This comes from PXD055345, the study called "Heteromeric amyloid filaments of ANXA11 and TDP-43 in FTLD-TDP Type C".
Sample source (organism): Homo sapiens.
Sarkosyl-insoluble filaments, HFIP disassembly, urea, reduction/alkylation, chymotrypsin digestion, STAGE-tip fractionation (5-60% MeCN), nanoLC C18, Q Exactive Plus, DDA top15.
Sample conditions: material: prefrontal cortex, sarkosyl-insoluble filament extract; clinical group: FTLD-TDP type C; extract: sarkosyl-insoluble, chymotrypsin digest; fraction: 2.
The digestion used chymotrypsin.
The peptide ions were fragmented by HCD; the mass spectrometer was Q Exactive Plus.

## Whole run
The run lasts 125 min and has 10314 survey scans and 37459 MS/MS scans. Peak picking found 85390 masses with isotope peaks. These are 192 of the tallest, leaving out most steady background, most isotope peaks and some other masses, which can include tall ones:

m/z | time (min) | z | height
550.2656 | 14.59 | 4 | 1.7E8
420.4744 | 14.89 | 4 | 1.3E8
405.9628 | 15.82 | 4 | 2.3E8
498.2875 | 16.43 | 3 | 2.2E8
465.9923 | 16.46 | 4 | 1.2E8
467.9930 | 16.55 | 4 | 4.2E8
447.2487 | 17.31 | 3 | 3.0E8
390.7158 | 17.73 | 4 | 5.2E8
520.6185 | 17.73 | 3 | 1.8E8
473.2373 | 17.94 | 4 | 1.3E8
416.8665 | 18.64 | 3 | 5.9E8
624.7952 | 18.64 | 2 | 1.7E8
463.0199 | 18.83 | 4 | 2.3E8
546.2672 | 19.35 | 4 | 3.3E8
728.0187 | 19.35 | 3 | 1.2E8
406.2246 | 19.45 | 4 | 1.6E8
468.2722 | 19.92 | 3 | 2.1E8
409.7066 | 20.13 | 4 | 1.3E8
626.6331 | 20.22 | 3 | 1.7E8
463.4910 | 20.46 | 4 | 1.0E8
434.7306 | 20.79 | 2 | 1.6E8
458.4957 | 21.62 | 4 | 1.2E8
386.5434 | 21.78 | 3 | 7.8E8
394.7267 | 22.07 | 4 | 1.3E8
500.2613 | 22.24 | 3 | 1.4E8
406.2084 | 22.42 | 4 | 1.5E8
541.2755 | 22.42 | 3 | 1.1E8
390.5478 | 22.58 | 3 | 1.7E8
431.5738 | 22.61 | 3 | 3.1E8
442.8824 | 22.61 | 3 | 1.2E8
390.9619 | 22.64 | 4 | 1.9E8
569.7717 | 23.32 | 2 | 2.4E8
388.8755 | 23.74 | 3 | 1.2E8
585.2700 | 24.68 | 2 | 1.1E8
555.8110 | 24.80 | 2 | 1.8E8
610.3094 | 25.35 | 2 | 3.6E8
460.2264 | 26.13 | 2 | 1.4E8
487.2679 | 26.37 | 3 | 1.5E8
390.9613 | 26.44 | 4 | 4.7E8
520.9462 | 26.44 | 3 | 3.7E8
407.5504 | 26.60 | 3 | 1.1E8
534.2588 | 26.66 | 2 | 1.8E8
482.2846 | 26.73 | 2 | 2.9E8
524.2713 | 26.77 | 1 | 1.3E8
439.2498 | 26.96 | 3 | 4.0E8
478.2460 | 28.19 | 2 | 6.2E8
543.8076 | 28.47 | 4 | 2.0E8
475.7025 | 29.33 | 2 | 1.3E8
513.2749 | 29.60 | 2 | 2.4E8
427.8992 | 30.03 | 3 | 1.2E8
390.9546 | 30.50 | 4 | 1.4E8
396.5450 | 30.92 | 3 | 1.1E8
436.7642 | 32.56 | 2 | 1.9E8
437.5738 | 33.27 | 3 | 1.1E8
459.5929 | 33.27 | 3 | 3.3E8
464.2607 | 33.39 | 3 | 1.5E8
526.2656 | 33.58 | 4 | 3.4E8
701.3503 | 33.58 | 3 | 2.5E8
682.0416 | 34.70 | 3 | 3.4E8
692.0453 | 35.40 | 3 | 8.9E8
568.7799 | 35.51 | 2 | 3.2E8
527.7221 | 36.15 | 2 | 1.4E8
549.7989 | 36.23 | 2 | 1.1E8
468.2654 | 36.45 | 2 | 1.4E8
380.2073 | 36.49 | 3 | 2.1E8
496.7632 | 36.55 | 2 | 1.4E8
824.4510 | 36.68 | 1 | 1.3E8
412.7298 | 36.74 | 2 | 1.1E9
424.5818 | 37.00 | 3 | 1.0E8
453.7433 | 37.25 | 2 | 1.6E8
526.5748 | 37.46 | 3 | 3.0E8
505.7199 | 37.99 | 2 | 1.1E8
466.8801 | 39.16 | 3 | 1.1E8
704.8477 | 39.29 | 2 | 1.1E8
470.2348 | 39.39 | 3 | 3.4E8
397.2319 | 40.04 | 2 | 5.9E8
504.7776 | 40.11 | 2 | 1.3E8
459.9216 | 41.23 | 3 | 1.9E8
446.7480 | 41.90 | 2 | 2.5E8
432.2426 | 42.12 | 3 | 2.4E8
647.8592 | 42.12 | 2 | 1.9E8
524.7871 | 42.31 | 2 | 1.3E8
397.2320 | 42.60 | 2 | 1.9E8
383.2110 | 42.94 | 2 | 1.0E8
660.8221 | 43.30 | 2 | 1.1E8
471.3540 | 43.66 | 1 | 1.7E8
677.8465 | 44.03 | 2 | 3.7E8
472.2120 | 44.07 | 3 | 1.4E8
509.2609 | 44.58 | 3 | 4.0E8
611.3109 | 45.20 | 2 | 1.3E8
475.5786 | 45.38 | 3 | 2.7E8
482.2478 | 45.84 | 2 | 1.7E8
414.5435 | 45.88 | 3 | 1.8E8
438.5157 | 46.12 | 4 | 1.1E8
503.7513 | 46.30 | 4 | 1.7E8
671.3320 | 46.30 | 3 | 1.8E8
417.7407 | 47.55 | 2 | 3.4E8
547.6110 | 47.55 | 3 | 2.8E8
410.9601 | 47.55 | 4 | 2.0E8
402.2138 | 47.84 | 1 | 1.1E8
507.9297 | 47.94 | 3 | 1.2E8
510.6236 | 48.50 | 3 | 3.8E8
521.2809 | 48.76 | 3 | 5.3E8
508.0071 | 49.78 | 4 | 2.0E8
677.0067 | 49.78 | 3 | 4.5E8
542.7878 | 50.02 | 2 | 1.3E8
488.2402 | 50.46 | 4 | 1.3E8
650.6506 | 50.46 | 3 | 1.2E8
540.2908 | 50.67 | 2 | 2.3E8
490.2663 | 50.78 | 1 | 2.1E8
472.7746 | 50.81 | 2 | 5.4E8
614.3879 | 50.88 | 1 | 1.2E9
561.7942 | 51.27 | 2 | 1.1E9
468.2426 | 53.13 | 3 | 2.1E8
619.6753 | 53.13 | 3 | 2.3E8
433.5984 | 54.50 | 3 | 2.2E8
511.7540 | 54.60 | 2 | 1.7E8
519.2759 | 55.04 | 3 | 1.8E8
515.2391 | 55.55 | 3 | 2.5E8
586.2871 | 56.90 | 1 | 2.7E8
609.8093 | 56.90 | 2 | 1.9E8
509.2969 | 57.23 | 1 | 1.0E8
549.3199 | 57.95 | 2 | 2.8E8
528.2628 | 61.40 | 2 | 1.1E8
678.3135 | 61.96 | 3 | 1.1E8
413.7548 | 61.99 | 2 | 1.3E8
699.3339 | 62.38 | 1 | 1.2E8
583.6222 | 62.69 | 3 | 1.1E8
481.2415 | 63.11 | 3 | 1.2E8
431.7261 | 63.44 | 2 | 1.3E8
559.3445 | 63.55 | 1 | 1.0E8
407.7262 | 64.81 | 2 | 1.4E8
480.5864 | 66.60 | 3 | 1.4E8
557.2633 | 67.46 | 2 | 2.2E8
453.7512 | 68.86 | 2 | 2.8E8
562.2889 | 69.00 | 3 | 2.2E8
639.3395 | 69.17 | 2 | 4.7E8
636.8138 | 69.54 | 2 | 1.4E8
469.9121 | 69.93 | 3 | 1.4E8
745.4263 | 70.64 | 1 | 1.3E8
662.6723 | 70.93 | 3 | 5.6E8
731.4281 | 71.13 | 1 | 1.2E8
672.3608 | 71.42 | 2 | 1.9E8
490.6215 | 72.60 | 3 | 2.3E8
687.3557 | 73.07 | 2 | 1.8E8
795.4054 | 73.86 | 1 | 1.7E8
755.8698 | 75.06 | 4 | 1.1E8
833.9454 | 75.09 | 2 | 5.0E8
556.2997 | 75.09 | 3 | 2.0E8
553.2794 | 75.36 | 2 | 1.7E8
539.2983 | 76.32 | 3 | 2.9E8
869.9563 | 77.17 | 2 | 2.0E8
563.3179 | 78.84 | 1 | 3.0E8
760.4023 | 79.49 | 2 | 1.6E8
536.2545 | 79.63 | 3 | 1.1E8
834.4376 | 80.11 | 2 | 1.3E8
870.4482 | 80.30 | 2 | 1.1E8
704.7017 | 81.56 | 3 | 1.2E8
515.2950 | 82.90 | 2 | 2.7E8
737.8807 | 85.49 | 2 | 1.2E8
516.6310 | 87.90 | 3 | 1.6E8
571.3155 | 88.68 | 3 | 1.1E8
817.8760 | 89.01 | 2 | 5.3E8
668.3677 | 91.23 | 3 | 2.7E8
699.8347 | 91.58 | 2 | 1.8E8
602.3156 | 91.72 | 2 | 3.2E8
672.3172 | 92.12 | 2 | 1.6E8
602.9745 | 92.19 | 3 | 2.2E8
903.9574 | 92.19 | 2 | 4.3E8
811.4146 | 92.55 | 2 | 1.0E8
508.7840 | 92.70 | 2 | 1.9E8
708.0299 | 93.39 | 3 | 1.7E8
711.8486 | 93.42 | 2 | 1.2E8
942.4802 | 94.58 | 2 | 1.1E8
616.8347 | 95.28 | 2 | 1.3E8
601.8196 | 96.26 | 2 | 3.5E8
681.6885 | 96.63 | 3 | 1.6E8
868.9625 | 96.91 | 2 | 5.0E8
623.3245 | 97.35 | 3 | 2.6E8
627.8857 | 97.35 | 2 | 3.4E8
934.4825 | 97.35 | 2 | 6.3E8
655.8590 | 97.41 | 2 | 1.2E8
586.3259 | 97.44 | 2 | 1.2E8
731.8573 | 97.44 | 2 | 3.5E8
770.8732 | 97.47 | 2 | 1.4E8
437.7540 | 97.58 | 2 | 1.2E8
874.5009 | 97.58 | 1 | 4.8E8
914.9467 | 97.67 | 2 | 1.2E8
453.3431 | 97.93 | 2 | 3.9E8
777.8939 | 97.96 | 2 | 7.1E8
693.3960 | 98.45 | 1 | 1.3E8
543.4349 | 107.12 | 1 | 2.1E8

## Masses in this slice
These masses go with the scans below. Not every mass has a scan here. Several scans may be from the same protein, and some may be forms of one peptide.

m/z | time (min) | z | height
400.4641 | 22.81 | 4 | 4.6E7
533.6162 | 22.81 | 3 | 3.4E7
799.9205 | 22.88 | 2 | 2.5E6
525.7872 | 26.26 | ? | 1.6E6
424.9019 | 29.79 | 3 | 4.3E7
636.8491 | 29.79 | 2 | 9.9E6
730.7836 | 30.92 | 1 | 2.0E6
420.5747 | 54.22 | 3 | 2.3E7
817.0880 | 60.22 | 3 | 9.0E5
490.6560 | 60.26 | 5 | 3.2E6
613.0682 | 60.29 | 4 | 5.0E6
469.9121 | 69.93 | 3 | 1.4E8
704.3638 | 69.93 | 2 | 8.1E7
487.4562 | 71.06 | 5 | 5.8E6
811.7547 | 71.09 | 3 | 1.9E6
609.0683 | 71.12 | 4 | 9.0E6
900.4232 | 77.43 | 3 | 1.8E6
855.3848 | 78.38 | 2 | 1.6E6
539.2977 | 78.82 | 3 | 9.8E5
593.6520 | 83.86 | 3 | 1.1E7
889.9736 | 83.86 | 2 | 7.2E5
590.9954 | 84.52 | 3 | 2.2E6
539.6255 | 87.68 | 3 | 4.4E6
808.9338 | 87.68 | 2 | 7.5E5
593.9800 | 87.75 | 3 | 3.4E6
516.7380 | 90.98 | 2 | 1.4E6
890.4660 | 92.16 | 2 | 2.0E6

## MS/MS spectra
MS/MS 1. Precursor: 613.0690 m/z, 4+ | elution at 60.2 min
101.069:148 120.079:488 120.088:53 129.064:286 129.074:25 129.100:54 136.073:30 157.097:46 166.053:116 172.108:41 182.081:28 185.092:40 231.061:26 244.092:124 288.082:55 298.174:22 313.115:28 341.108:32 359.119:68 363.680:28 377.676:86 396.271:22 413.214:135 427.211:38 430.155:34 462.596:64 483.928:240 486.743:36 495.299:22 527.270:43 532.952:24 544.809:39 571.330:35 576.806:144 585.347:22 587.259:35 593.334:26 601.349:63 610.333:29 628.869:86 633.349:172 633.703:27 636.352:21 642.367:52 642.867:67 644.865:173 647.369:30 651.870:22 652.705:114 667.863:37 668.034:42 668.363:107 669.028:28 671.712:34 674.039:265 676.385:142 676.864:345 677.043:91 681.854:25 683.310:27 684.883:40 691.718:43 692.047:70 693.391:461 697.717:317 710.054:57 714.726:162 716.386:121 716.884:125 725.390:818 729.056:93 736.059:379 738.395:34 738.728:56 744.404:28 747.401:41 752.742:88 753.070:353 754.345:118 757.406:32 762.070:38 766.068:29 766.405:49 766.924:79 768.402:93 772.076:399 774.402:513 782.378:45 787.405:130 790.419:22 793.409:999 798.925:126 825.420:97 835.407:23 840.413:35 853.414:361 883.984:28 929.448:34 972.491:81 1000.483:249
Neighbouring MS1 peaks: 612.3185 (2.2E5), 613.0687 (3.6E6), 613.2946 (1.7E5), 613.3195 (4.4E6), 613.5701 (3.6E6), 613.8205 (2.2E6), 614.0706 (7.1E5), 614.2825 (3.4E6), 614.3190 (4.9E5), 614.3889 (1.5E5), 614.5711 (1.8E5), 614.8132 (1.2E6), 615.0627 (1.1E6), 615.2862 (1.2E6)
First choice: AGDDAPRAVFPSIVGRPRHQGVM[+15.9949], probability 0.99
Matched peaks: 793.409 -> y22^3 | 725.390 -> y13^2 | 774.402 -> y21^3 | 120.079 -> imm F | 693.391 -> y13-CH4SO^2 | 736.059 -> y20^3 | 853.414 -> b9 | 676.864 -> y12^2 | 697.717 -> y19^3 | 129.064 -> b2 | 674.039 -> y18^3 | 1000.483 -> b10 | 483.928 -> y13^3 | 644.865 -> y12-CH4SO^2 | 633.349 -> y11^2 | 101.069 -> a2 | 576.806 -> y10^2 | 798.925 -> y14^2 | 716.884 -> y13-H2O^2 iso1 | 244.092 -> b3 | 716.386 -> y13-H2O^2 | 754.345 -> b8 | 166.053 -> y1 | 825.420 -> a9 | 729.056 -> b21^3 | 377.676 -> b8^2 | 972.491 -> a10 | 766.924 -> y14-CH4SO^2 | 359.119 -> b4 | 601.349 -> y11-CH4SO^2 | 288.082 -> internal GDD | 157.097 -> internal VG | 527.270 -> y9^2 | 185.092 -> internal PS | 544.809 -> y10-CH4SO^2 | 762.070 -> b22^3 | 427.211 -> b9^2 | 667.863 -> y12-H2O^2 | 840.413 -> y7 | 571.330 -> internal PRAVF | 587.259 -> y5 | 430.155 -> b5 | 341.108 -> b4-H2O | 883.984 -> y16^2 | 683.310 -> b7 | 231.061 -> internal DD | 532.952 -> y14^3 | 835.407 -> b9-H2O | 298.174 -> internal PSI

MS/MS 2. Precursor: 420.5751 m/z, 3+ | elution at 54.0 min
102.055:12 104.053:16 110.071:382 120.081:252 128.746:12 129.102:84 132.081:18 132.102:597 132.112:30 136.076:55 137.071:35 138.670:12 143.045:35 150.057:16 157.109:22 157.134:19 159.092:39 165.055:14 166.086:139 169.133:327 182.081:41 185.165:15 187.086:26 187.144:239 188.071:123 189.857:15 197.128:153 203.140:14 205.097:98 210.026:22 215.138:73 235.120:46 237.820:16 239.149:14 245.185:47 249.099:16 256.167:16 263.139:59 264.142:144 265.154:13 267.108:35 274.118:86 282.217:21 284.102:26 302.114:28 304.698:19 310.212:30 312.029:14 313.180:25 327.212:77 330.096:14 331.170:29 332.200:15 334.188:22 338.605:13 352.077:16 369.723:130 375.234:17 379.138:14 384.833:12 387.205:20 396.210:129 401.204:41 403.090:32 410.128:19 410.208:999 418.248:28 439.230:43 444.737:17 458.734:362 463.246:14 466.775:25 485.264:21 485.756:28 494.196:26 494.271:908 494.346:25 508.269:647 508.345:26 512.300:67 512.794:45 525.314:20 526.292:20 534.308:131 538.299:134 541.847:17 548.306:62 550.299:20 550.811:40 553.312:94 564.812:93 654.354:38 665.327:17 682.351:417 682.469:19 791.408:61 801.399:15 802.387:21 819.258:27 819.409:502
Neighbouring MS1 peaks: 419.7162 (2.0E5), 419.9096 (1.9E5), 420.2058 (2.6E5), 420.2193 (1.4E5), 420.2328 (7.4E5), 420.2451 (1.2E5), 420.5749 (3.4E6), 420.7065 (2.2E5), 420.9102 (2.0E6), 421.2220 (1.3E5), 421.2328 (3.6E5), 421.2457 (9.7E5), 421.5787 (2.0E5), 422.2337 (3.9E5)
First choice: RVAPEEHPVLL, probability 0.99
Matched peaks: 410.208 -> b7^2 | 508.269 -> b9^2 | 132.102 -> y1 | 819.409 -> b7 | 682.351 -> b6 | 110.071 -> imm H | 458.734 -> b8^2 | 169.133 -> internal PV-CO | 120.081 -> b2-NH3^2 | 197.128 -> internal PV | 553.312 -> b5 | 564.812 -> b10^2 | 327.212 -> b3 | 245.185 -> y2 | 235.120 -> internal HP | 401.204 -> b7-H2O^2 | 654.354 -> a6 | 267.108 -> internal EH | 310.212 -> internal PVL | 334.188 -> internal HPV | 802.387 -> b7-NH3 | 525.314 -> a5 | 665.327 -> b6-NH3 | 249.099 -> internal EH-H2O | 801.399 -> b7-H2O | 239.149 -> b2-NH3 | 102.055 -> imm E

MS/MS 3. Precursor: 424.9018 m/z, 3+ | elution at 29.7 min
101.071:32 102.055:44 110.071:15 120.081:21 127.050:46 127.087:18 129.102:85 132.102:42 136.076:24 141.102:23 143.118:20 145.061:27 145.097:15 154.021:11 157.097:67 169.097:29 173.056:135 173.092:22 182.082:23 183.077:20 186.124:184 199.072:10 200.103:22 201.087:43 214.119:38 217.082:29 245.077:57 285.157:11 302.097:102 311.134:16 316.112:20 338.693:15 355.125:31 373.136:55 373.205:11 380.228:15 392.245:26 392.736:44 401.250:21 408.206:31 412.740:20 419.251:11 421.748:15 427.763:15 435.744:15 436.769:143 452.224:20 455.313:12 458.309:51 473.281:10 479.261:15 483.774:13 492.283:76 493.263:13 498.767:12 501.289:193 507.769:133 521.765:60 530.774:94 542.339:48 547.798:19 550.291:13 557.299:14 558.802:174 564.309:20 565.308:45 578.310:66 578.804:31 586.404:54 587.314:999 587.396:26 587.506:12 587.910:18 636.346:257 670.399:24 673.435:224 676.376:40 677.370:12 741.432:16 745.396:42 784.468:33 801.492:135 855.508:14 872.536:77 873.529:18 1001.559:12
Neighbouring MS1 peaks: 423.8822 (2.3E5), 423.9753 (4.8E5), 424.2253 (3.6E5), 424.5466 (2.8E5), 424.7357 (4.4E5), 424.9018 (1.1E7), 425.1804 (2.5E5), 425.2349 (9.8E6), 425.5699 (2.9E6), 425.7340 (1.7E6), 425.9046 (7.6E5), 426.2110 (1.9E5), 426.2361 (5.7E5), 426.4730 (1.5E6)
First choice: VGDEAQSKRGIL, probability 0.99
Matched peaks: 587.314 -> y11^2 | 673.435 -> y6 | 501.289 -> y9^2 | 558.802 -> y10^2 | 436.769 -> y8^2 | 801.492 -> y7 | 173.056 -> internal GD | 302.097 -> internal GDE | 129.102 -> a2 | 872.536 -> y8 | 492.283 -> y9-H2O^2 | 157.097 -> b2 | 578.310 -> y11-H2O^2 | 245.077 -> internal DE | 373.136 -> internal GDEA | 586.404 -> y5 | 458.309 -> y4 | 392.736 -> y7-NH3^2 | 102.055 -> imm E | 201.087 -> internal EA | 132.102 -> y1 | 784.468 -> y7-NH3 | 101.071 -> imm Q | 578.804 -> y11-NH3^2 | 217.082 -> internal DE-CO | 145.061 -> internal GD-CO | 392.245 -> y7-H2O^2 | 173.092 -> internal EA-CO | 200.103 -> internal AQ | 401.250 -> y7^2 | 316.112 -> internal DEA | 183.077 -> internal EA-H2O | 427.763 -> y8-H2O^2 | 855.508 -> y8-NH3 | 550.291 -> y10-NH3^2

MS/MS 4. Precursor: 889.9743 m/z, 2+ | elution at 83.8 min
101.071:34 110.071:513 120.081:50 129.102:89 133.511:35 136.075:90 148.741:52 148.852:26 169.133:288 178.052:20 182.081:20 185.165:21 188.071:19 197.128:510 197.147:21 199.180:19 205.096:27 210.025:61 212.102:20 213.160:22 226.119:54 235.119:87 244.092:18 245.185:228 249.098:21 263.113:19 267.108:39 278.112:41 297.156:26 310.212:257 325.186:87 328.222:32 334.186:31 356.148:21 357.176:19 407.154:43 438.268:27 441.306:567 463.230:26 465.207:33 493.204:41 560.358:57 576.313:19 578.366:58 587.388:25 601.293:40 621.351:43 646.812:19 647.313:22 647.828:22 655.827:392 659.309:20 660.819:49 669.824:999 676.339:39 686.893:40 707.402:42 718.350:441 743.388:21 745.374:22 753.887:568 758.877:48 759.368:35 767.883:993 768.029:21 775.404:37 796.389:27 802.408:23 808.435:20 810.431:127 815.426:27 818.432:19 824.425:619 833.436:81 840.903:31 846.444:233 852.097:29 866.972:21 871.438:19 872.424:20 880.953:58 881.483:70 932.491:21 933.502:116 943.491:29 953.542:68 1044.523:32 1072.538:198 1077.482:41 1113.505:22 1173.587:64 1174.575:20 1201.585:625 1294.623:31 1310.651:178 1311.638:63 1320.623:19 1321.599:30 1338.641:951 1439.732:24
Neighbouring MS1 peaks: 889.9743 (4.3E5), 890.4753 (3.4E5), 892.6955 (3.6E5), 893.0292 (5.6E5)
Relative to scan 2, the neutral mass is about 519.23 Da heavier. Shared peaks include scan 2's y2. Shifted by that mass, divided by the ion's charge: that scan's b3 to 846.444 (b7 here), b5 to 1072.538 (b9 here), b6 to 1201.585 (b10 here), b7 to 1338.641 (b11 here), b7^2 to 669.824 (b11^2 here).
First choice: YNELRVAPEEHPVLL, probability 0.99
Matched peaks: 669.824 -> b11^2 | 767.883 -> b13^2 | 1338.641 -> b11 | 1201.585 -> b10 | 824.425 -> b14^2 | 441.306 -> y4 | 110.071 -> imm H | 197.128 -> internal PV | 718.350 -> b12^2 | 169.133 -> internal PV-CO | 310.212 -> internal PVL | 846.444 -> b7 | 245.185 -> y2 | 1072.538 -> b9 | 1310.651 -> a11 | 933.502 -> y8 | 136.075 -> imm Y | 235.119 -> internal HP | 1173.587 -> a10 | 578.366 -> y5 | 660.819 -> b11-H2O^2 | 758.877 -> b13-H2O^2 | 621.351 -> y11-H2O^2 | 407.154 -> b3 | 707.402 -> y6 | 278.112 -> b2 | 493.204 -> internal PEEH | 686.893 -> y12^2 | 601.293 -> b10^2 | 267.108 -> internal EH | 676.339 -> b5 | 775.404 -> b6 | 759.368 -> b13-NH3^2 | 334.186 -> internal HPV | 943.491 -> b8 | 815.426 -> b14-H2O^2 | 463.230 -> internal EHPV | 213.160 -> internal VL | 249.098 -> internal EH-H2O | 185.165 -> internal VL-CO | 659.309 -> b5-NH3 | 808.435 -> y14^2 | 818.432 -> y7-H2O | 1320.623 -> b11-H2O | 357.176 -> internal NEL | 244.092 -> internal NE

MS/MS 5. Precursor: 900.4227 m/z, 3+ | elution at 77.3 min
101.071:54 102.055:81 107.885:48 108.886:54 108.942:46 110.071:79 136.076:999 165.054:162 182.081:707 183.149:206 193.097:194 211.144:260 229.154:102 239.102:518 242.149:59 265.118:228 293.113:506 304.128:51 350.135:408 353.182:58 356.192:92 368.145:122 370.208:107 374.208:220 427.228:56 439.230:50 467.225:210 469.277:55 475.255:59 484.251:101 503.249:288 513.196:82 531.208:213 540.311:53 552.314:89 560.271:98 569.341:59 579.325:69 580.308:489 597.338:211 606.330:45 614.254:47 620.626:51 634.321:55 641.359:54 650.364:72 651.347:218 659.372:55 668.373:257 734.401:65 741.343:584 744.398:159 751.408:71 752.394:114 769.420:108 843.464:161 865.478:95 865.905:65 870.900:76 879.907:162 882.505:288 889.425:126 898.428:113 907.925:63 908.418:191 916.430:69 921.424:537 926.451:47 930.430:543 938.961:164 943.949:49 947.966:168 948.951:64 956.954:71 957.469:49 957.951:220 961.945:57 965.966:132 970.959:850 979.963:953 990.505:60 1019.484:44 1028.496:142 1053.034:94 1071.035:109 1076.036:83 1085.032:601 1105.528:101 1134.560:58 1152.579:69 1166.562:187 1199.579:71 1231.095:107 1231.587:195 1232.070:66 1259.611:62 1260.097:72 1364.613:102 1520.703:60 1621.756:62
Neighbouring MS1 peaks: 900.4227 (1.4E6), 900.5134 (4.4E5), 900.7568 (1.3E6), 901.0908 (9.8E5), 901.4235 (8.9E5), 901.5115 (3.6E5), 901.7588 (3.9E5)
First choice: ASGRTTGIVM[+15.9949]DSGDGVTHTVPIYEGY, probability 0.99
Matched peaks: 136.076 -> imm Y | 979.963 -> b20^2 | 970.959 -> b20-H2O^2 | 182.081 -> y1 | 1085.032 -> b22^2 | 741.343 -> y6 | 930.430 -> b19^2 | 921.424 -> b19-H2O^2 | 239.102 -> y2 | 293.113 -> internal YE | 350.135 -> y3-H2O | 503.249 -> internal PIYE | 211.144 -> internal PI | 265.118 -> internal YE-CO | 374.208 -> internal PIY | 531.208 -> y4 | 183.149 -> internal PI-CO | 1231.587 -> b24^2 iso1 | 1166.562 -> b23^2 | 879.907 -> b18^2 | 843.464 -> b9 | 744.398 -> b8 | 1028.496 -> b21^2 | 368.145 -> y3 | 1231.095 -> b24^2 | 1364.613 -> b14 | 1105.528 -> b11 | 560.271 -> internal PIYEG | 1076.036 -> b22-H2O^2 | 513.196 -> y4-H2O | 102.055 -> imm E | 110.071 -> imm H | 870.900 -> b18-H2O^2 | 1621.756 -> b17 | 1520.703 -> b16 | 990.505 -> b10 | 439.230 -> internal VTHT | 1019.484 -> b21-H2O^2

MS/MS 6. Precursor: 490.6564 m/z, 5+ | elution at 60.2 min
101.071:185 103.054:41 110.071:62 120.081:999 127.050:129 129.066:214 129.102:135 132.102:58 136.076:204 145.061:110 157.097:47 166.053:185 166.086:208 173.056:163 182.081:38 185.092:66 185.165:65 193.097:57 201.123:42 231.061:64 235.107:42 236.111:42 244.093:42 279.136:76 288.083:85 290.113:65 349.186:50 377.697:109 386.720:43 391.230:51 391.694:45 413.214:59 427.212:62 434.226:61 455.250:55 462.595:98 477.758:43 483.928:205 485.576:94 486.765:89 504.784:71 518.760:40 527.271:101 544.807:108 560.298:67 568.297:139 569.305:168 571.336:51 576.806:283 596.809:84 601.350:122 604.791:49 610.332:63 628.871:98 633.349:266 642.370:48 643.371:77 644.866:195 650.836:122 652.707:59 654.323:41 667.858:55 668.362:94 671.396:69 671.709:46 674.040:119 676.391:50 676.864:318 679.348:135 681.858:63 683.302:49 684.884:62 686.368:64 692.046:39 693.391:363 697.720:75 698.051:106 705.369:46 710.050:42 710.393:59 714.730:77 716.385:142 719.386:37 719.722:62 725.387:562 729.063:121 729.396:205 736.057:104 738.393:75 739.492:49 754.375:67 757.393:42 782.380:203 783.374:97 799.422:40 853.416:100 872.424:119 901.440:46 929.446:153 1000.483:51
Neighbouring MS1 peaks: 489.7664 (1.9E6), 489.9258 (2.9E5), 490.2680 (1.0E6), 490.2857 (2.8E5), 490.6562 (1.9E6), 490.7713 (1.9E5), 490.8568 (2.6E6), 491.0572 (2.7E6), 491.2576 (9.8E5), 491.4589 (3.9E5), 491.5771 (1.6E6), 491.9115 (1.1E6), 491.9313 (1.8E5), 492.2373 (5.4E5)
Same neutral mass as scan 1, in a different charge state and at about the same time. Shared peaks include scan 1's y10^2, y11^2, y12^2, y13^2, y13^3, y18^3, y19^3 and y20^3.
First choice: AGDDAPRAVFPSIVGRPRHQGVM[+15.9949], probability 0.99
Matched peaks: 120.081 -> imm F | 725.387 -> y13^2 | 693.391 -> y13-CH4SO^2 | 676.864 -> y12^2 | 576.806 -> y10^2 | 633.349 -> y11^2 | 129.066 -> b2 | 483.928 -> y13^3 | 644.866 -> y12-CH4SO^2 | 101.071 -> a2 | 166.053 -> y1 | 173.056 -> internal GD | 716.385 -> y13-H2O^2 | 568.297 -> y10-NH3^2 | 129.102 -> internal VG-CO | 601.350 -> y11-CH4SO^2 | 674.040 -> y18^3 | 145.061 -> internal GD-CO | 544.807 -> y10-CH4SO^2 | 698.051 -> y19^3 iso1 | 736.057 -> y20^3 | 527.271 -> y9^2 | 853.416 -> b9 | 288.083 -> internal GDD | 697.720 -> y19^3 | 185.092 -> internal PS | 231.061 -> internal DD | 110.071 -> imm H | 427.212 -> b9^2 | 667.858 -> y12-H2O^2 | 571.336 -> internal PRAVF | 1000.483 -> b10 | 683.302 -> b7 | 157.097 -> internal VG | 710.050 -> b20^3 | 244.093 -> b3 | 201.123 -> y2-CH4SO | 518.760 -> y9-NH3^2

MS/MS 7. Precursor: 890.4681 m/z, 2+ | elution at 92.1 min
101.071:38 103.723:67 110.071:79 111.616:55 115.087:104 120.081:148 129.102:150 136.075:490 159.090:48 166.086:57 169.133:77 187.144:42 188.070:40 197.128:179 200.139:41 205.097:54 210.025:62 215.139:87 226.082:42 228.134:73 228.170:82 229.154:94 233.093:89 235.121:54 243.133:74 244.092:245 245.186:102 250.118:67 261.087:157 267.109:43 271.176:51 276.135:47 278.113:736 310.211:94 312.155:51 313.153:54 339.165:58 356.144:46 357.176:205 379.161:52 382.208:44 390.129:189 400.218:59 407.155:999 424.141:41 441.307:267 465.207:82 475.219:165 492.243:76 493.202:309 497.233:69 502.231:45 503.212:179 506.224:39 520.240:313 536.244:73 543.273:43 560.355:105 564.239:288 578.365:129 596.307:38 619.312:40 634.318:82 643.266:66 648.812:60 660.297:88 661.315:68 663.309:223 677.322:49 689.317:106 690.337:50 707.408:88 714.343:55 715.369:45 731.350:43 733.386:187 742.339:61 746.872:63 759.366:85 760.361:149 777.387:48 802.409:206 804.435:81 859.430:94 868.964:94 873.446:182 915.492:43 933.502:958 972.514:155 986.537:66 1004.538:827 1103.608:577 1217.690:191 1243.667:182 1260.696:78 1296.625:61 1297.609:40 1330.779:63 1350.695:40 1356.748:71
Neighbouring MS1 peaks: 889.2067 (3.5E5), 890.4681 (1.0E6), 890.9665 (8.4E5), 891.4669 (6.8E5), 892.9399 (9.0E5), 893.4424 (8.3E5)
Compared with scan 4, this peptide measures about 0.99 Da heavier. The peaks in common include that scan's b2, b3, y2, y4, y5, y6 and y8. Moved by the same mass: that scan's b5 to 677.322.
First choice: YNELR[+0.9840]VAPEEHPVLL, probability 0.90
Matched peaks: 407.155 -> b3 | 933.502 -> y8 | 1004.538 -> y9 | 278.113 -> b2 | 1103.608 -> y10 | 136.075 -> imm Y | 520.240 -> b4 | 493.202 -> internal PEEH | 441.307 -> y4 | 244.092 -> internal NE | 357.176 -> internal NEL | 390.129 -> b3-NH3 | 1243.667 -> y11-NH3 | 197.128 -> internal PV | 503.212 -> b4-NH3 | 261.087 -> b2-NH3 | 578.365 -> y5 | 245.186 -> y2 | 310.211 -> internal PVL | 660.297 -> b5-NH3 | 707.408 -> y6 | 215.139 -> internal EL-CO | 759.366 -> b6-NH3 | 110.071 -> imm H | 1260.696 -> y11 | 169.133 -> internal PV-CO | 492.243 -> a4 | 243.133 -> internal EL | 1356.748 -> y12-NH3 | 661.315 -> b11-H2O^2 | 250.118 -> a2 | 986.537 -> y9-H2O | 400.218 -> internal ELR[+0.9840] | 339.165 -> internal NEL-H2O | 235.121 -> internal HP | 379.161 -> a3 | 271.176 -> internal LR[+0.9840] | 677.322 -> b5 | 356.144 -> internal PEE | 502.231 -> b4-H2O | 382.208 -> internal ELR[+0.9840]-H2O | 267.109 -> internal EH | 915.492 -> y8-H2O | 226.082 -> internal NE-H2O

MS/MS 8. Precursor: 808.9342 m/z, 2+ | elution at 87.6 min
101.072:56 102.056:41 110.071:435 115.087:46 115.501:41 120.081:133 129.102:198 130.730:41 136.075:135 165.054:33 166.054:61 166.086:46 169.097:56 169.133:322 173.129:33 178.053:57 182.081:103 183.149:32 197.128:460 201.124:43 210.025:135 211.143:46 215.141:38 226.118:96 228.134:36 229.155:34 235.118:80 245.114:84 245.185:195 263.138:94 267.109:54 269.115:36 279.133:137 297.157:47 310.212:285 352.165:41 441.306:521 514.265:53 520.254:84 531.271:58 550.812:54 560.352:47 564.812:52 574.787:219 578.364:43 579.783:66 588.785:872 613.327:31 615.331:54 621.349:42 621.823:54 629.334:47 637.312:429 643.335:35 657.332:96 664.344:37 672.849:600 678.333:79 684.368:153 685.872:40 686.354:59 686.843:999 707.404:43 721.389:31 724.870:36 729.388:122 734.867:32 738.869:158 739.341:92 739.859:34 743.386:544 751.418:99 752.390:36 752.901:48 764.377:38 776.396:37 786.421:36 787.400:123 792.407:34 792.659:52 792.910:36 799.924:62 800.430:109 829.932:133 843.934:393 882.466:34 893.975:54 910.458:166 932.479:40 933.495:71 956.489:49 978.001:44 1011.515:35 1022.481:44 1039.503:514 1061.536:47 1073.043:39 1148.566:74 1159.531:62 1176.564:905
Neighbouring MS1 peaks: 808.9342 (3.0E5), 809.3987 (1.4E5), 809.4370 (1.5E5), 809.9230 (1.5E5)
Compared with scan 7, this peptide measures about 163.07 Da lighter. Shared peaks include that scan's y2, y4, y5, y6 and y8. Shifted by that mass: scan 7's b5 to 514.265 (b4 here).
First choice: N[+0.9840]ELRVAPEEHPVLL, probability 0.90
Matched peaks: 686.843 -> b12^2 | 1176.564 -> b10 | 588.785 -> b10^2 | 743.386 -> b13^2 | 441.306 -> y4 | 1039.503 -> b9 | 197.128 -> internal PV | 110.071 -> imm H | 637.312 -> b11^2 | 169.133 -> internal PV-CO | 310.212 -> internal PVL | 245.185 -> y2 | 910.458 -> b8 | 684.368 -> b6 | 800.430 -> precursor-NH3^2 | 751.418 -> y13^2 | 520.254 -> b9^2 | 235.118 -> internal HP | 678.333 -> b12-NH3^2 | 1148.566 -> a10 | 933.495 -> y8 | 579.783 -> b10-H2O^2 | 1159.531 -> b10-NH3 | 799.924 -> precursor-H2O^2 | 169.097 -> internal AP | 267.109 -> internal EH | 514.265 -> b4 | 1022.481 -> b9-NH3 | 578.364 -> y5 | 707.404 -> y6 | 621.349 -> y11-H2O^2 | 102.056 -> imm E | 882.466 -> a8 | 734.867 -> b13-NH3^2 | 613.327 -> b5

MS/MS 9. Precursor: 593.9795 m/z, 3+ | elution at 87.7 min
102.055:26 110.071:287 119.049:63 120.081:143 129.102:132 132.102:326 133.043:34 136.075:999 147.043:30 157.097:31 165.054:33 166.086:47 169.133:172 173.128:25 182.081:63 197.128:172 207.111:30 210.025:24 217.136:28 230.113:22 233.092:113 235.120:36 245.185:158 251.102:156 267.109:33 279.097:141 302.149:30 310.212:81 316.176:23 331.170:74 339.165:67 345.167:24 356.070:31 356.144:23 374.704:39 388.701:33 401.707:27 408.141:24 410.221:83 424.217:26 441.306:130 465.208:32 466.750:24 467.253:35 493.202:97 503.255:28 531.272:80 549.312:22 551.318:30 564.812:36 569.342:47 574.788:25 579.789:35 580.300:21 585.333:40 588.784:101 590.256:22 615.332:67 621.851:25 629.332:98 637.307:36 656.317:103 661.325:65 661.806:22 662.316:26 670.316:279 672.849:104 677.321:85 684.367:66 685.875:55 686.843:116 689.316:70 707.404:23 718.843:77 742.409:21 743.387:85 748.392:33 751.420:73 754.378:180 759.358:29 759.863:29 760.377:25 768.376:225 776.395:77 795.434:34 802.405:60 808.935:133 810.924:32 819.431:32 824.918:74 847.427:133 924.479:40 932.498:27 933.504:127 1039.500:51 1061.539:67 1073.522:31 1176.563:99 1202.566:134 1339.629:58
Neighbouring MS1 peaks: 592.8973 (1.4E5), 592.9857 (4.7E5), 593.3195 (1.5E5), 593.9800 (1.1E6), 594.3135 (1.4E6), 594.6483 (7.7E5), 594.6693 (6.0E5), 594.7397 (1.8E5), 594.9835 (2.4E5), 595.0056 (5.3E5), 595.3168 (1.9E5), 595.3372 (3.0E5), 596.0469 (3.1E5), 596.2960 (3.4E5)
Same neutral mass as scan 7, at another charge, but 4 min earlier. A modification may sit on another residue here, which would move the fragments between the two sites. The peaks in common include scan 7's b5, y2, y4, y6 and y8.
First choice: YN[+0.9840]ELRVAPEEHPVLL, probability 0.99
Matched peaks: 136.075 -> imm Y | 132.102 -> y1 | 110.071 -> imm H | 670.316 -> b11^2 | 768.376 -> b13^2 | 197.128 -> internal PV | 169.133 -> internal PV-CO | 245.185 -> y2 | 251.102 -> a2 | 279.097 -> b2 | 1202.566 -> b10 | 808.935 -> y14^2 | 847.427 -> b7 | 441.306 -> y4 | 933.504 -> y8 | 493.202 -> internal PEEH | 677.321 -> b5 | 310.212 -> internal PVL | 776.395 -> b6 | 718.843 -> b12^2 | 824.918 -> b14^2 | 751.420 -> y13^2 | 339.165 -> b5^2 | 1339.629 -> b11 | 235.120 -> internal HP | 467.253 -> y8^2 | 388.701 -> b6^2 | 267.109 -> internal EH | 748.392 -> a6 | 819.431 -> a7 | 1073.522 -> b9 | 759.863 -> b13-NH3^2 | 102.055 -> imm E | 424.217 -> b7^2 | 408.141 -> b3 | 707.404 -> y6 | 356.144 -> internal PEE | 590.256 -> internal PEEHP | 661.806 -> b11-NH3^2 | 742.409 -> y13-H2O^2

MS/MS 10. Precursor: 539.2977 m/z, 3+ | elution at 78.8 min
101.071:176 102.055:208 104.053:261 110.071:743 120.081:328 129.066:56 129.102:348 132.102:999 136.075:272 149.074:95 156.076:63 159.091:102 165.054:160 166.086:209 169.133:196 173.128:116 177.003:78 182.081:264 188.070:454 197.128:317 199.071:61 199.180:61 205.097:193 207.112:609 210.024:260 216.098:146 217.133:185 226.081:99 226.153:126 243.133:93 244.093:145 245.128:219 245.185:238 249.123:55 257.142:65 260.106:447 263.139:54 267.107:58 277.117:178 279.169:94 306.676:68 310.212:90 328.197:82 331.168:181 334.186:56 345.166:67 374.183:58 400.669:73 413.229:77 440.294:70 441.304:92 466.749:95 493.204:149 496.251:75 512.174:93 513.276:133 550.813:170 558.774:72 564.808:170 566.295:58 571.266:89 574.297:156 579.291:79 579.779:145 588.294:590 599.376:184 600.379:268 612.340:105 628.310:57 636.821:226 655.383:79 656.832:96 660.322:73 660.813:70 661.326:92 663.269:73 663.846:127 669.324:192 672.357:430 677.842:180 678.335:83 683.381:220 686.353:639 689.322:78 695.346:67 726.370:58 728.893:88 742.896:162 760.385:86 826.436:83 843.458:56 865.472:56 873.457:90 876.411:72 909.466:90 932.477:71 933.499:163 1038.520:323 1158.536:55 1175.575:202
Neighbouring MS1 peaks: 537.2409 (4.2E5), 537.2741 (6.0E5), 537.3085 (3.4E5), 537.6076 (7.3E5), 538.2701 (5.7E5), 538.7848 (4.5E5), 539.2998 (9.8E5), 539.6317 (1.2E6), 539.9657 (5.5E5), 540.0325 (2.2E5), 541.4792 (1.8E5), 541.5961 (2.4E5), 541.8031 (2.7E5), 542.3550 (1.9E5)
Relative to scan 8, the neutral mass is about 0.98 Da lighter. Recurring here: that scan's y2, y4 and y8. Shifted by that mass: scan 8's b4 to 513.276, b5 to 612.340, b6 to 683.381, b8 to 909.466, b9 to 1038.520.
First choice: NELRVAPEEHPVLL, probability 0.99
Matched peaks: 132.102 -> y1 | 110.071 -> imm H | 686.353 -> b12^2 | 588.294 -> b10^2 | 1038.520 -> b9 | 245.185 -> y2 | 636.821 -> b11^2 | 683.381 -> b6 | 102.055 -> imm E | 1175.575 -> b10 | 677.842 -> b12-NH3^2 | 933.499 -> y8 | 742.896 -> b13^2 | 493.204 -> internal PEEH | 216.098 -> a2 | 244.093 -> b2 | 579.779 -> b10-NH3^2 | 513.276 -> b4 | 612.340 -> b5 | 226.081 -> b2-H2O | 441.304 -> y4 | 909.466 -> b8 | 310.212 -> internal PVL | 579.291 -> b10-H2O^2 | 655.383 -> a6 | 689.322 -> internal PEEHPV | 496.251 -> b4-NH3 | 440.294 -> internal LRVA | 306.676 -> b5^2 | 257.142 -> b4^2 | 628.310 -> b11-NH3^2 | 334.186 -> internal HPV

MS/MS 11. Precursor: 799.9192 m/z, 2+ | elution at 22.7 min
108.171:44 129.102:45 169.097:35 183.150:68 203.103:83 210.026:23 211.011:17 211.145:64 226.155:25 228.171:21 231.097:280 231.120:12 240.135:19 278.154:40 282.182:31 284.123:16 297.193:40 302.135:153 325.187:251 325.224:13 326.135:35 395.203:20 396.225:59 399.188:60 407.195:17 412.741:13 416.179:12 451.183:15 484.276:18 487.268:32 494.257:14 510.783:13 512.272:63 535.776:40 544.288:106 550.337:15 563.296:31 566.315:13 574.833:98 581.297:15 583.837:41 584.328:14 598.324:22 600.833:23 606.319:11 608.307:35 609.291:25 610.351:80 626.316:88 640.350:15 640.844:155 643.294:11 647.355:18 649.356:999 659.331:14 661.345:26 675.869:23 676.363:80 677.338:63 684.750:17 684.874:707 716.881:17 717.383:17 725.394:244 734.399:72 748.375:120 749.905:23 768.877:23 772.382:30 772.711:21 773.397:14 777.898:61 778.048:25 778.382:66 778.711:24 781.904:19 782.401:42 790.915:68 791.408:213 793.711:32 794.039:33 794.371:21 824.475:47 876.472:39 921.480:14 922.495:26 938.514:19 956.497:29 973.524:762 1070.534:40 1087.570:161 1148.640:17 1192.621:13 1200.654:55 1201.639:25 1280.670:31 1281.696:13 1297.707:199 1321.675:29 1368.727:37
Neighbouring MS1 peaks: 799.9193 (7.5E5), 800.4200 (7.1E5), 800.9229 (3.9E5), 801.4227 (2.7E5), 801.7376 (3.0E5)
First choice: TEAPLNPKANREKM, probability 0.99
Matched peaks: 649.356 -> y11^2 | 973.524 -> y8 | 684.874 -> y12^2 | 231.097 -> b2 | 325.187 -> internal PLN | 725.394 -> b13^2 | 791.408 -> precursor-NH3^2 | 1297.707 -> y11 | 1087.570 -> y9 | 640.844 -> y11-NH3^2 | 302.135 -> b3 | 748.375 -> y6 | 544.288 -> y9^2 | 626.316 -> b6 | 203.103 -> a2 | 676.363 -> y12-NH3^2 | 183.150 -> internal PL-CO | 790.915 -> precursor-H2O^2 | 211.145 -> internal PL | 677.338 -> y5 | 512.272 -> b5 | 399.188 -> b4 | 396.225 -> internal APLN | 1200.654 -> y10 | 297.193 -> internal PKA | 278.154 -> y2 | 1070.534 -> y9-NH3 | 535.776 -> y9-NH3^2 | 876.472 -> y7 | 1368.727 -> y12 | 608.307 -> b6-H2O | 169.097 -> internal AP | 487.268 -> y8^2 | 1280.670 -> y11-NH3 | 563.296 -> y4 | 282.182 -> internal APL | 956.497 -> y8-NH3 | 1321.675 -> b12 | 661.345 -> b12^2 | 922.495 -> b9 | 609.291 -> b6-NH3 | 226.155 -> internal PK | 600.833 -> y10^2 | 675.869 -> y12-H2O^2 | 598.324 -> a6 | 484.276 -> a5 | 717.383 -> b13-NH3^2 iso1 | 407.195 -> y3 | 716.881 -> b13-NH3^2 | 284.123 -> b3-H2O | 640.350 -> y11-H2O^2 | 550.337 -> internal PLNPK | 659.331 -> y5-H2O | 494.257 -> b5-H2O

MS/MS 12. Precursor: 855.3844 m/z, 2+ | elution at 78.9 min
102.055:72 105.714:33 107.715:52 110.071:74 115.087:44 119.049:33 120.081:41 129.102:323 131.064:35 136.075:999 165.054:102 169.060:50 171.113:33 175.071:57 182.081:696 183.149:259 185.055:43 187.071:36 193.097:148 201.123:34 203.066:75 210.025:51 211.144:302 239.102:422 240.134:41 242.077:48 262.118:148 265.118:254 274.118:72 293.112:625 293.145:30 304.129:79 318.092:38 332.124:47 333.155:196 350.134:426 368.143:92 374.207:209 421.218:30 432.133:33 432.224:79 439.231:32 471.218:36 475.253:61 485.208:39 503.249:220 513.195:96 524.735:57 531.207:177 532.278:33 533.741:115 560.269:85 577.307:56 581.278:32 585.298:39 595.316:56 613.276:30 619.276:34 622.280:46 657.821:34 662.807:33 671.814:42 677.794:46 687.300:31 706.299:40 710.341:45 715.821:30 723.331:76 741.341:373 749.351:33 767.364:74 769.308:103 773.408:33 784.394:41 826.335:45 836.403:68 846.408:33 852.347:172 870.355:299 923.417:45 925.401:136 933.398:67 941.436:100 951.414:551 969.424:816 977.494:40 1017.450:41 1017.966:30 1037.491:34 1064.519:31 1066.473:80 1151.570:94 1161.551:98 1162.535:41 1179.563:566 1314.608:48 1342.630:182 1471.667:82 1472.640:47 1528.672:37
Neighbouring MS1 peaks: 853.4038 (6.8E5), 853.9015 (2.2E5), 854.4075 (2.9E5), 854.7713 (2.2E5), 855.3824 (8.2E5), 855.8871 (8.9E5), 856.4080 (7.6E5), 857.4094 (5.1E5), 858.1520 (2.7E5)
Relative to scan 5, this peptide measures about 989.49 Da lighter. Shared peaks include scan 5's y1, y2, y3 and y6. Shifted by that mass, divided by the ion's charge: that scan's b16 to 531.207 (b6 here), b20^2 to 485.208 (b10^2 here), b21^2 to 533.741 (b11^2 here), b23^2 to 671.814 (b13^2 here).
First choice: DSGDGVTHTVPIYEGY, probability 0.99
Matched peaks: 136.075 -> imm Y | 969.424 -> b10 | 182.081 -> y1 | 293.112 -> internal YE | 1179.563 -> b12 | 951.414 -> b10-H2O | 350.134 -> y3-H2O | 239.102 -> y2 | 741.341 -> y6 | 211.144 -> internal PI | 870.355 -> b9 | 183.149 -> internal PI-CO | 265.118 -> internal YE-CO | 503.249 -> internal PIYE | 374.207 -> internal PIY | 1342.630 -> b13 | 531.207 -> b6 | 852.347 -> b9-H2O | 533.741 -> b11^2 | 769.308 -> b8 | 1161.551 -> b12-H2O | 513.195 -> b6-H2O | 1151.570 -> a12 | 368.143 -> y3 | 560.269 -> internal PIYEG | 1471.667 -> b14 | 1066.473 -> b11 | 723.331 -> y6-H2O | 203.066 -> b2 | 110.071 -> imm H | 102.055 -> imm E | 524.735 -> b11-H2O^2 | 175.071 -> a2 | 169.060 -> internal EG-H2O | 242.077 -> b3-H2O | 185.055 -> b2-H2O | 671.814 -> b13^2 | 485.208 -> b10^2 | 1528.672 -> b15 | 187.071 -> internal EG | 201.123 -> internal VT | 432.133 -> b5 | 662.807 -> b13-H2O^2 | 581.278 -> b12-H2O^2 | 439.231 -> internal VTHT

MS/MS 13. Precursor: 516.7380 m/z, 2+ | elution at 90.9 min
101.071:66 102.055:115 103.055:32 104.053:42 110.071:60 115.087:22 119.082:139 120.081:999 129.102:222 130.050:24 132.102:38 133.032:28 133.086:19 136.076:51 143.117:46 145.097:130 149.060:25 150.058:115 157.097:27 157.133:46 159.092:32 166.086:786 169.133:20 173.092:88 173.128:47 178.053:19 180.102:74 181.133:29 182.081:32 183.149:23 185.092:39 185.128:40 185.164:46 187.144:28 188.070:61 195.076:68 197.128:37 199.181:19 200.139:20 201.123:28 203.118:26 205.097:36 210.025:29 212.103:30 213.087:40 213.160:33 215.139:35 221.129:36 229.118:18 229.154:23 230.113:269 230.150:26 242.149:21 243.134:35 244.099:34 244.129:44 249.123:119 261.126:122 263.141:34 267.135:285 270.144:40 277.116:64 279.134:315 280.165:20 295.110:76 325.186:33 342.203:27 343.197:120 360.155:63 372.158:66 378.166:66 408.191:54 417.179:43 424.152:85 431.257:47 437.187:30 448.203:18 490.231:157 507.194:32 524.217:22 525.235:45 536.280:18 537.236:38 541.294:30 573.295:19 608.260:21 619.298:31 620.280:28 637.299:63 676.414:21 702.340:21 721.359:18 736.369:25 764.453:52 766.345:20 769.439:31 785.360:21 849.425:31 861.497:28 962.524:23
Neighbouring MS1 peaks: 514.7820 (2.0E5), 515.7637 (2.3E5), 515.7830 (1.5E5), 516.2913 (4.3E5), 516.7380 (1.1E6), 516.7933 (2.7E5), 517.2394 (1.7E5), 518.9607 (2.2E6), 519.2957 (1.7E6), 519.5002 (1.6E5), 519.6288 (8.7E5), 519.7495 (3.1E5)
First choice: TQIM[+15.9949]FETF, probability 0.99
Matched peaks: 120.081 -> imm F | 166.086 -> y1 | 267.135 -> y2 | 230.113 -> b2 | 490.231 -> b4 | 261.126 -> internal IM[+15.9949] | 343.197 -> b3 | 249.123 -> y2-H2O | 102.055 -> imm E | 424.152 -> internal M[+15.9949]FE | 295.110 -> internal M[+15.9949]F | 101.071 -> imm Q | 378.166 -> y3-H2O | 277.116 -> internal FE | 637.299 -> b5 | 408.191 -> internal IM[+15.9949]F | 525.235 -> y4-H2O | 104.053 -> imm M | 213.087 -> b2-NH3 | 537.236 -> internal IM[+15.9949]FE | 325.186 -> b3-H2O | 619.298 -> b5-H2O | 212.103 -> b2-H2O | 620.280 -> b5-NH3 | 785.360 -> y6-H2O | 702.340 -> b6-CH4SO | 242.149 -> internal QI | 766.345 -> b6

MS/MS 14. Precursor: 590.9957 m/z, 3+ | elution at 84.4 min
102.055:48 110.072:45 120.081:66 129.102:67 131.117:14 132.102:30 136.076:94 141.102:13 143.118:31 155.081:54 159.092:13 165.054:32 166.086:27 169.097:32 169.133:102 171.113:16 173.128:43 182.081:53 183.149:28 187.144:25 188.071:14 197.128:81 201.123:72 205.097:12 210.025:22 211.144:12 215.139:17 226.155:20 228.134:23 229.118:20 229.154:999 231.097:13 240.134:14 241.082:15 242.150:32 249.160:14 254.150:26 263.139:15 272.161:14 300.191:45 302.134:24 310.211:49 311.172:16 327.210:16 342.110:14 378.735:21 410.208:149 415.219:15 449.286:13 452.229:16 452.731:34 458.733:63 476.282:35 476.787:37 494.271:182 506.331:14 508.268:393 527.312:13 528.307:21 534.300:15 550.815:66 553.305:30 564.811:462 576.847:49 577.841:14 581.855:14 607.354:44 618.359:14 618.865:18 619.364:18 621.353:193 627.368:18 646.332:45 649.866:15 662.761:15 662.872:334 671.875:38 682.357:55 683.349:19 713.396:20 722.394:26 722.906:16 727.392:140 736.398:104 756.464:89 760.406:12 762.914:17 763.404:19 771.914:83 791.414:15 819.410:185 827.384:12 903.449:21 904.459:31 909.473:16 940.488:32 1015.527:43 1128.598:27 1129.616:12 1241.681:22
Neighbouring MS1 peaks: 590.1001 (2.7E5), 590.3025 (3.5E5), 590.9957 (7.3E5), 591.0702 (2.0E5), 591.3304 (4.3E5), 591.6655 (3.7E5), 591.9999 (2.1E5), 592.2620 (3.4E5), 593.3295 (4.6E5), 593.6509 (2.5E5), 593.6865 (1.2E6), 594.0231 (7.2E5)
Compared with scan 2, the neutral mass is about 511.26 Da heavier. The peaks in common include scan 2's b5, b6, b7, b7^2, b8^2, b9^2, b10^2 and y1.
First choice: RVAPEEHPVLLTEAPL, probability 0.99
Matched peaks: 229.154 -> y2 | 564.811 -> b10^2 | 508.268 -> b9^2 | 662.872 -> b12-H2O^2 | 621.353 -> b11^2 | 819.410 -> b7 | 410.208 -> b7^2 | 727.392 -> b13-H2O^2 | 736.398 -> b13^2 | 169.133 -> internal PV-CO | 771.914 -> b14^2 | 197.128 -> internal PV | 120.081 -> b2-NH3^2 | 458.733 -> b8^2 | 682.357 -> b6 | 310.211 -> internal PVL | 102.055 -> imm E | 110.072 -> imm H | 300.191 -> y3 | 1015.527 -> b9 | 671.875 -> b12^2 | 169.097 -> internal AP | 143.118 -> internal VA-CO | 553.305 -> b5 | 132.102 -> y1 | 187.144 -> internal LT-CO | 302.134 -> internal TEA | 763.404 -> b14-NH3^2 | 762.914 -> b14-H2O^2 | 215.139 -> internal LT | 171.113 -> internal VA | 327.210 -> b3 | 415.219 -> internal LTEA | 791.414 -> a7 | 231.097 -> internal TE | 141.102 -> internal AP-CO | 211.144 -> y2-H2O

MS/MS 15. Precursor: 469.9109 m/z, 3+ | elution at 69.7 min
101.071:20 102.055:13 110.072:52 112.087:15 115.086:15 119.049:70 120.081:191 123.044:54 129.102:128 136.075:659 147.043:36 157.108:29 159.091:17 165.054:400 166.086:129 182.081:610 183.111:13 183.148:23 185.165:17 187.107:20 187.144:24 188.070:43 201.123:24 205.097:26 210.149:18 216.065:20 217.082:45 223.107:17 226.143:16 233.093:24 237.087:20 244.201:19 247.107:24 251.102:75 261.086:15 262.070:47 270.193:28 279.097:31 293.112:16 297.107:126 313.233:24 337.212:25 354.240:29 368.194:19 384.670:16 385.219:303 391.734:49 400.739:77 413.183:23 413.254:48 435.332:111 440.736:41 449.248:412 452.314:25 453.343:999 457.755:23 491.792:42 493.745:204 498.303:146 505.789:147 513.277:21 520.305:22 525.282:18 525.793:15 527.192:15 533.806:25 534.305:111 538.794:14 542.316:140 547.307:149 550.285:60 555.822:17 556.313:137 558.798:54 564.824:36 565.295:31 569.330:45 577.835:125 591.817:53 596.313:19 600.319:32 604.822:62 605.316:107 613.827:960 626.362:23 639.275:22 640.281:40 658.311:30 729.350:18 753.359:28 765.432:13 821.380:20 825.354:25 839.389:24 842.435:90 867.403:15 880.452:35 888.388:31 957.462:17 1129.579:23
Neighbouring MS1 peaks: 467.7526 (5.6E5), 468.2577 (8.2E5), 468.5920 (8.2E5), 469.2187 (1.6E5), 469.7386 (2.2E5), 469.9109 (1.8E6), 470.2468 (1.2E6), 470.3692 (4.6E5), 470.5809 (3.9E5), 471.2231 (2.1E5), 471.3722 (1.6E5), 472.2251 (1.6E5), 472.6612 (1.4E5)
First choice: RLDLAGRDLTDY, probability 0.99
Matched peaks: 613.827 -> b11^2 | 136.075 -> imm Y | 182.081 -> y1 | 449.248 -> b8^2 | 385.219 -> b3 | 547.307 -> b10-H2O^2 | 505.789 -> b9^2 | 498.303 -> b4 | 556.313 -> b10^2 | 297.107 -> y2 | 605.316 -> b11-NH3^2 | 604.822 -> b11-H2O^2 | 391.734 -> b7^2 | 217.082 -> internal TD | 440.736 -> b8-NH3^2 | 279.097 -> y2-H2O | 270.193 -> b2 | 839.389 -> y7 | 626.362 -> b6 | 821.380 -> y7-H2O | 368.194 -> b3-NH3 | 112.087 -> imm R-NH3 | 765.432 -> b7-NH3

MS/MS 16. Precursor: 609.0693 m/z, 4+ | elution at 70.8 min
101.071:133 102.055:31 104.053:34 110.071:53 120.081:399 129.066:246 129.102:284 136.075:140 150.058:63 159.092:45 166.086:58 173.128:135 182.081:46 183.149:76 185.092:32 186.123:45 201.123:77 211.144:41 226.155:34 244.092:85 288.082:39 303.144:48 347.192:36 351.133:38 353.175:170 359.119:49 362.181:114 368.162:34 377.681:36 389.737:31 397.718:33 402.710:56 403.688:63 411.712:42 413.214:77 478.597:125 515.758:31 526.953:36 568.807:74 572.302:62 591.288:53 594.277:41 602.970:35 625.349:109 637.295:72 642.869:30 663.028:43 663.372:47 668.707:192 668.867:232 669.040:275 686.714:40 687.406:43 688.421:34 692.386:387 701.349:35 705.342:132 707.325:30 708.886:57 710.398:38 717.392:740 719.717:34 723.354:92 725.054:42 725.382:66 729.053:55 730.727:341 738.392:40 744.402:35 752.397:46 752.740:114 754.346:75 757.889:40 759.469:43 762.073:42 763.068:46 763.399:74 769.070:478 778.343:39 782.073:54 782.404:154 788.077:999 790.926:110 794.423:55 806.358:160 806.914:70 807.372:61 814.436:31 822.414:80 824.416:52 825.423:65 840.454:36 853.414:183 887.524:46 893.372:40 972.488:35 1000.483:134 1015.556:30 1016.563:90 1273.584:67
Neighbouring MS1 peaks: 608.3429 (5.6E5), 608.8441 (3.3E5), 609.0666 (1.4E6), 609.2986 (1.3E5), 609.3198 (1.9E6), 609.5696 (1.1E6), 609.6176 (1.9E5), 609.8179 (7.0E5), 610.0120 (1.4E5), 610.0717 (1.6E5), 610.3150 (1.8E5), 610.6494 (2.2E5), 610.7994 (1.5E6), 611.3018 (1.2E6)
Compared with scan 6, this peptide measures about 16.00 Da lighter. Recurring here: that scan's b2, b3, b9 and b10. Moved by the same mass, divided by the ion's charge: that scan's y1 to 150.058, y10^2 to 568.807, y11^2 to 625.349, y12^2 to 668.867, y13^2 to 717.392.
First choice: AGDDAPRAVFPSIVGRPRHQGVM, probability 0.99
Matched peaks: 788.077 -> y22^3 | 717.392 -> y13^2 | 769.070 -> y21^3 | 120.081 -> imm F | 692.386 -> y19^3 | 730.727 -> y20^3 | 669.040 -> y18^3 iso1 | 129.066 -> b2 | 668.867 -> y12^2 | 668.707 -> y18^3 | 853.414 -> b9 | 173.128 -> internal SI-CO | 1000.483 -> b10 | 101.071 -> a2 | 478.597 -> y13^3 | 790.926 -> y14^2 | 625.349 -> y11^2 | 244.092 -> b3 | 201.123 -> internal SI | 754.346 -> b8 | 568.807 -> y10^2 | 825.423 -> a9 | 150.058 -> y1 | 729.053 -> b21^3 | 110.071 -> imm H | 824.416 -> y7 | 359.119 -> b4 | 762.073 -> b22^3 | 288.082 -> internal GDD | 840.454 -> y15^2 | 377.681 -> b8^2 | 972.488 -> a10 | 104.053 -> imm M | 185.092 -> internal PS

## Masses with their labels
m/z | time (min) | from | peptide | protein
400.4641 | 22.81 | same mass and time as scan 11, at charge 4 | TEAPLNPKANREKM | ACTB (or a close relative)
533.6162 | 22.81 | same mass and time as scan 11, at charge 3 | TEAPLNPKANREKM | ACTB (or a close relative)
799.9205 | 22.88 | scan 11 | TEAPLNPKANREKM | ACTB (or a close relative)
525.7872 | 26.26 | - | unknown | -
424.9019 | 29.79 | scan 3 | VGDEAQSKRGIL | ACTB (or a close relative)
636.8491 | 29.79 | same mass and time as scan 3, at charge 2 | VGDEAQSKRGIL | ACTB (or a close relative)
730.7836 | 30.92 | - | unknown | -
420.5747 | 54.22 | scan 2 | RVAPEEHPVLL | ACTB (or a close relative)
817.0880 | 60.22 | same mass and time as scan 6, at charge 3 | AGDDAPRAVFPSIVGRPRHQGVM[+15.9949] | ACTB (or a close relative)
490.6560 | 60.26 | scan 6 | AGDDAPRAVFPSIVGRPRHQGVM[+15.9949] | ACTB (or a close relative)
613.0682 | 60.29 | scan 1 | AGDDAPRAVFPSIVGRPRHQGVM[+15.9949] | ACTB (or a close relative)
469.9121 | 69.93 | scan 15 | RLDLAGRDLTDY | ACTB (or a close relative)
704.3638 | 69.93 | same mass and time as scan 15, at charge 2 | RLDLAGRDLTDY | ACTB (or a close relative)
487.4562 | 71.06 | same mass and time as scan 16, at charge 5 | AGDDAPRAVFPSIVGRPRHQGVM | ACTB (or a close relative)
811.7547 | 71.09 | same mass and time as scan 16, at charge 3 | AGDDAPRAVFPSIVGRPRHQGVM | ACTB (or a close relative)
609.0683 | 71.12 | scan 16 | AGDDAPRAVFPSIVGRPRHQGVM | ACTB (or a close relative)
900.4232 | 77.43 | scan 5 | ASGRTTGIVM[+15.9949]DSGDGVTHTVPIYEGY | ACTB (or a close relative)
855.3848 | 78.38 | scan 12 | DSGDGVTHTVPIYEGY | ACTB (or a close relative)
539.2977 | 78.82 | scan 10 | NELRVAPEEHPVLL | ACTB (or a close relative)
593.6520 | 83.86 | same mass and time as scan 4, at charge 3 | YNELRVAPEEHPVLL | ACTB (or a close relative)
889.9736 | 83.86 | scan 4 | YNELRVAPEEHPVLL | ACTB (or a close relative)
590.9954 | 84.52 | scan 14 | RVAPEEHPVLLTEAPL | ACTB (or a close relative)
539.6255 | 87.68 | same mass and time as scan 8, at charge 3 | N[+0.9840]ELRVAPEEHPVLL | ACTB (or a close relative)
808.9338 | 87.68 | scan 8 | N[+0.9840]ELRVAPEEHPVLL | ACTB (or a close relative)
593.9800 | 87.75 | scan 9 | YN[+0.9840]ELRVAPEEHPVLL | ACTB (or a close relative)
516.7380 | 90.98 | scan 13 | TQIM[+15.9949]FETF | ACTB (or a close relative)
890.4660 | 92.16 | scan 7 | YNELR[+0.9840]VAPEEHPVLL | ACTB (or a close relative)

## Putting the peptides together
- Scans 1, 2, 3, 4, 5, 6, 7, 8, 9, 10, 11, 12, 13, 14, 15 and 16: 11 peptides of Actin, cytoplasmic 1 (ACTB, P60709). These scans cover residues 22-44, 54-65, 91-127, 144-169 and 177-188 of its 375 residues. Each could also come from a close relative.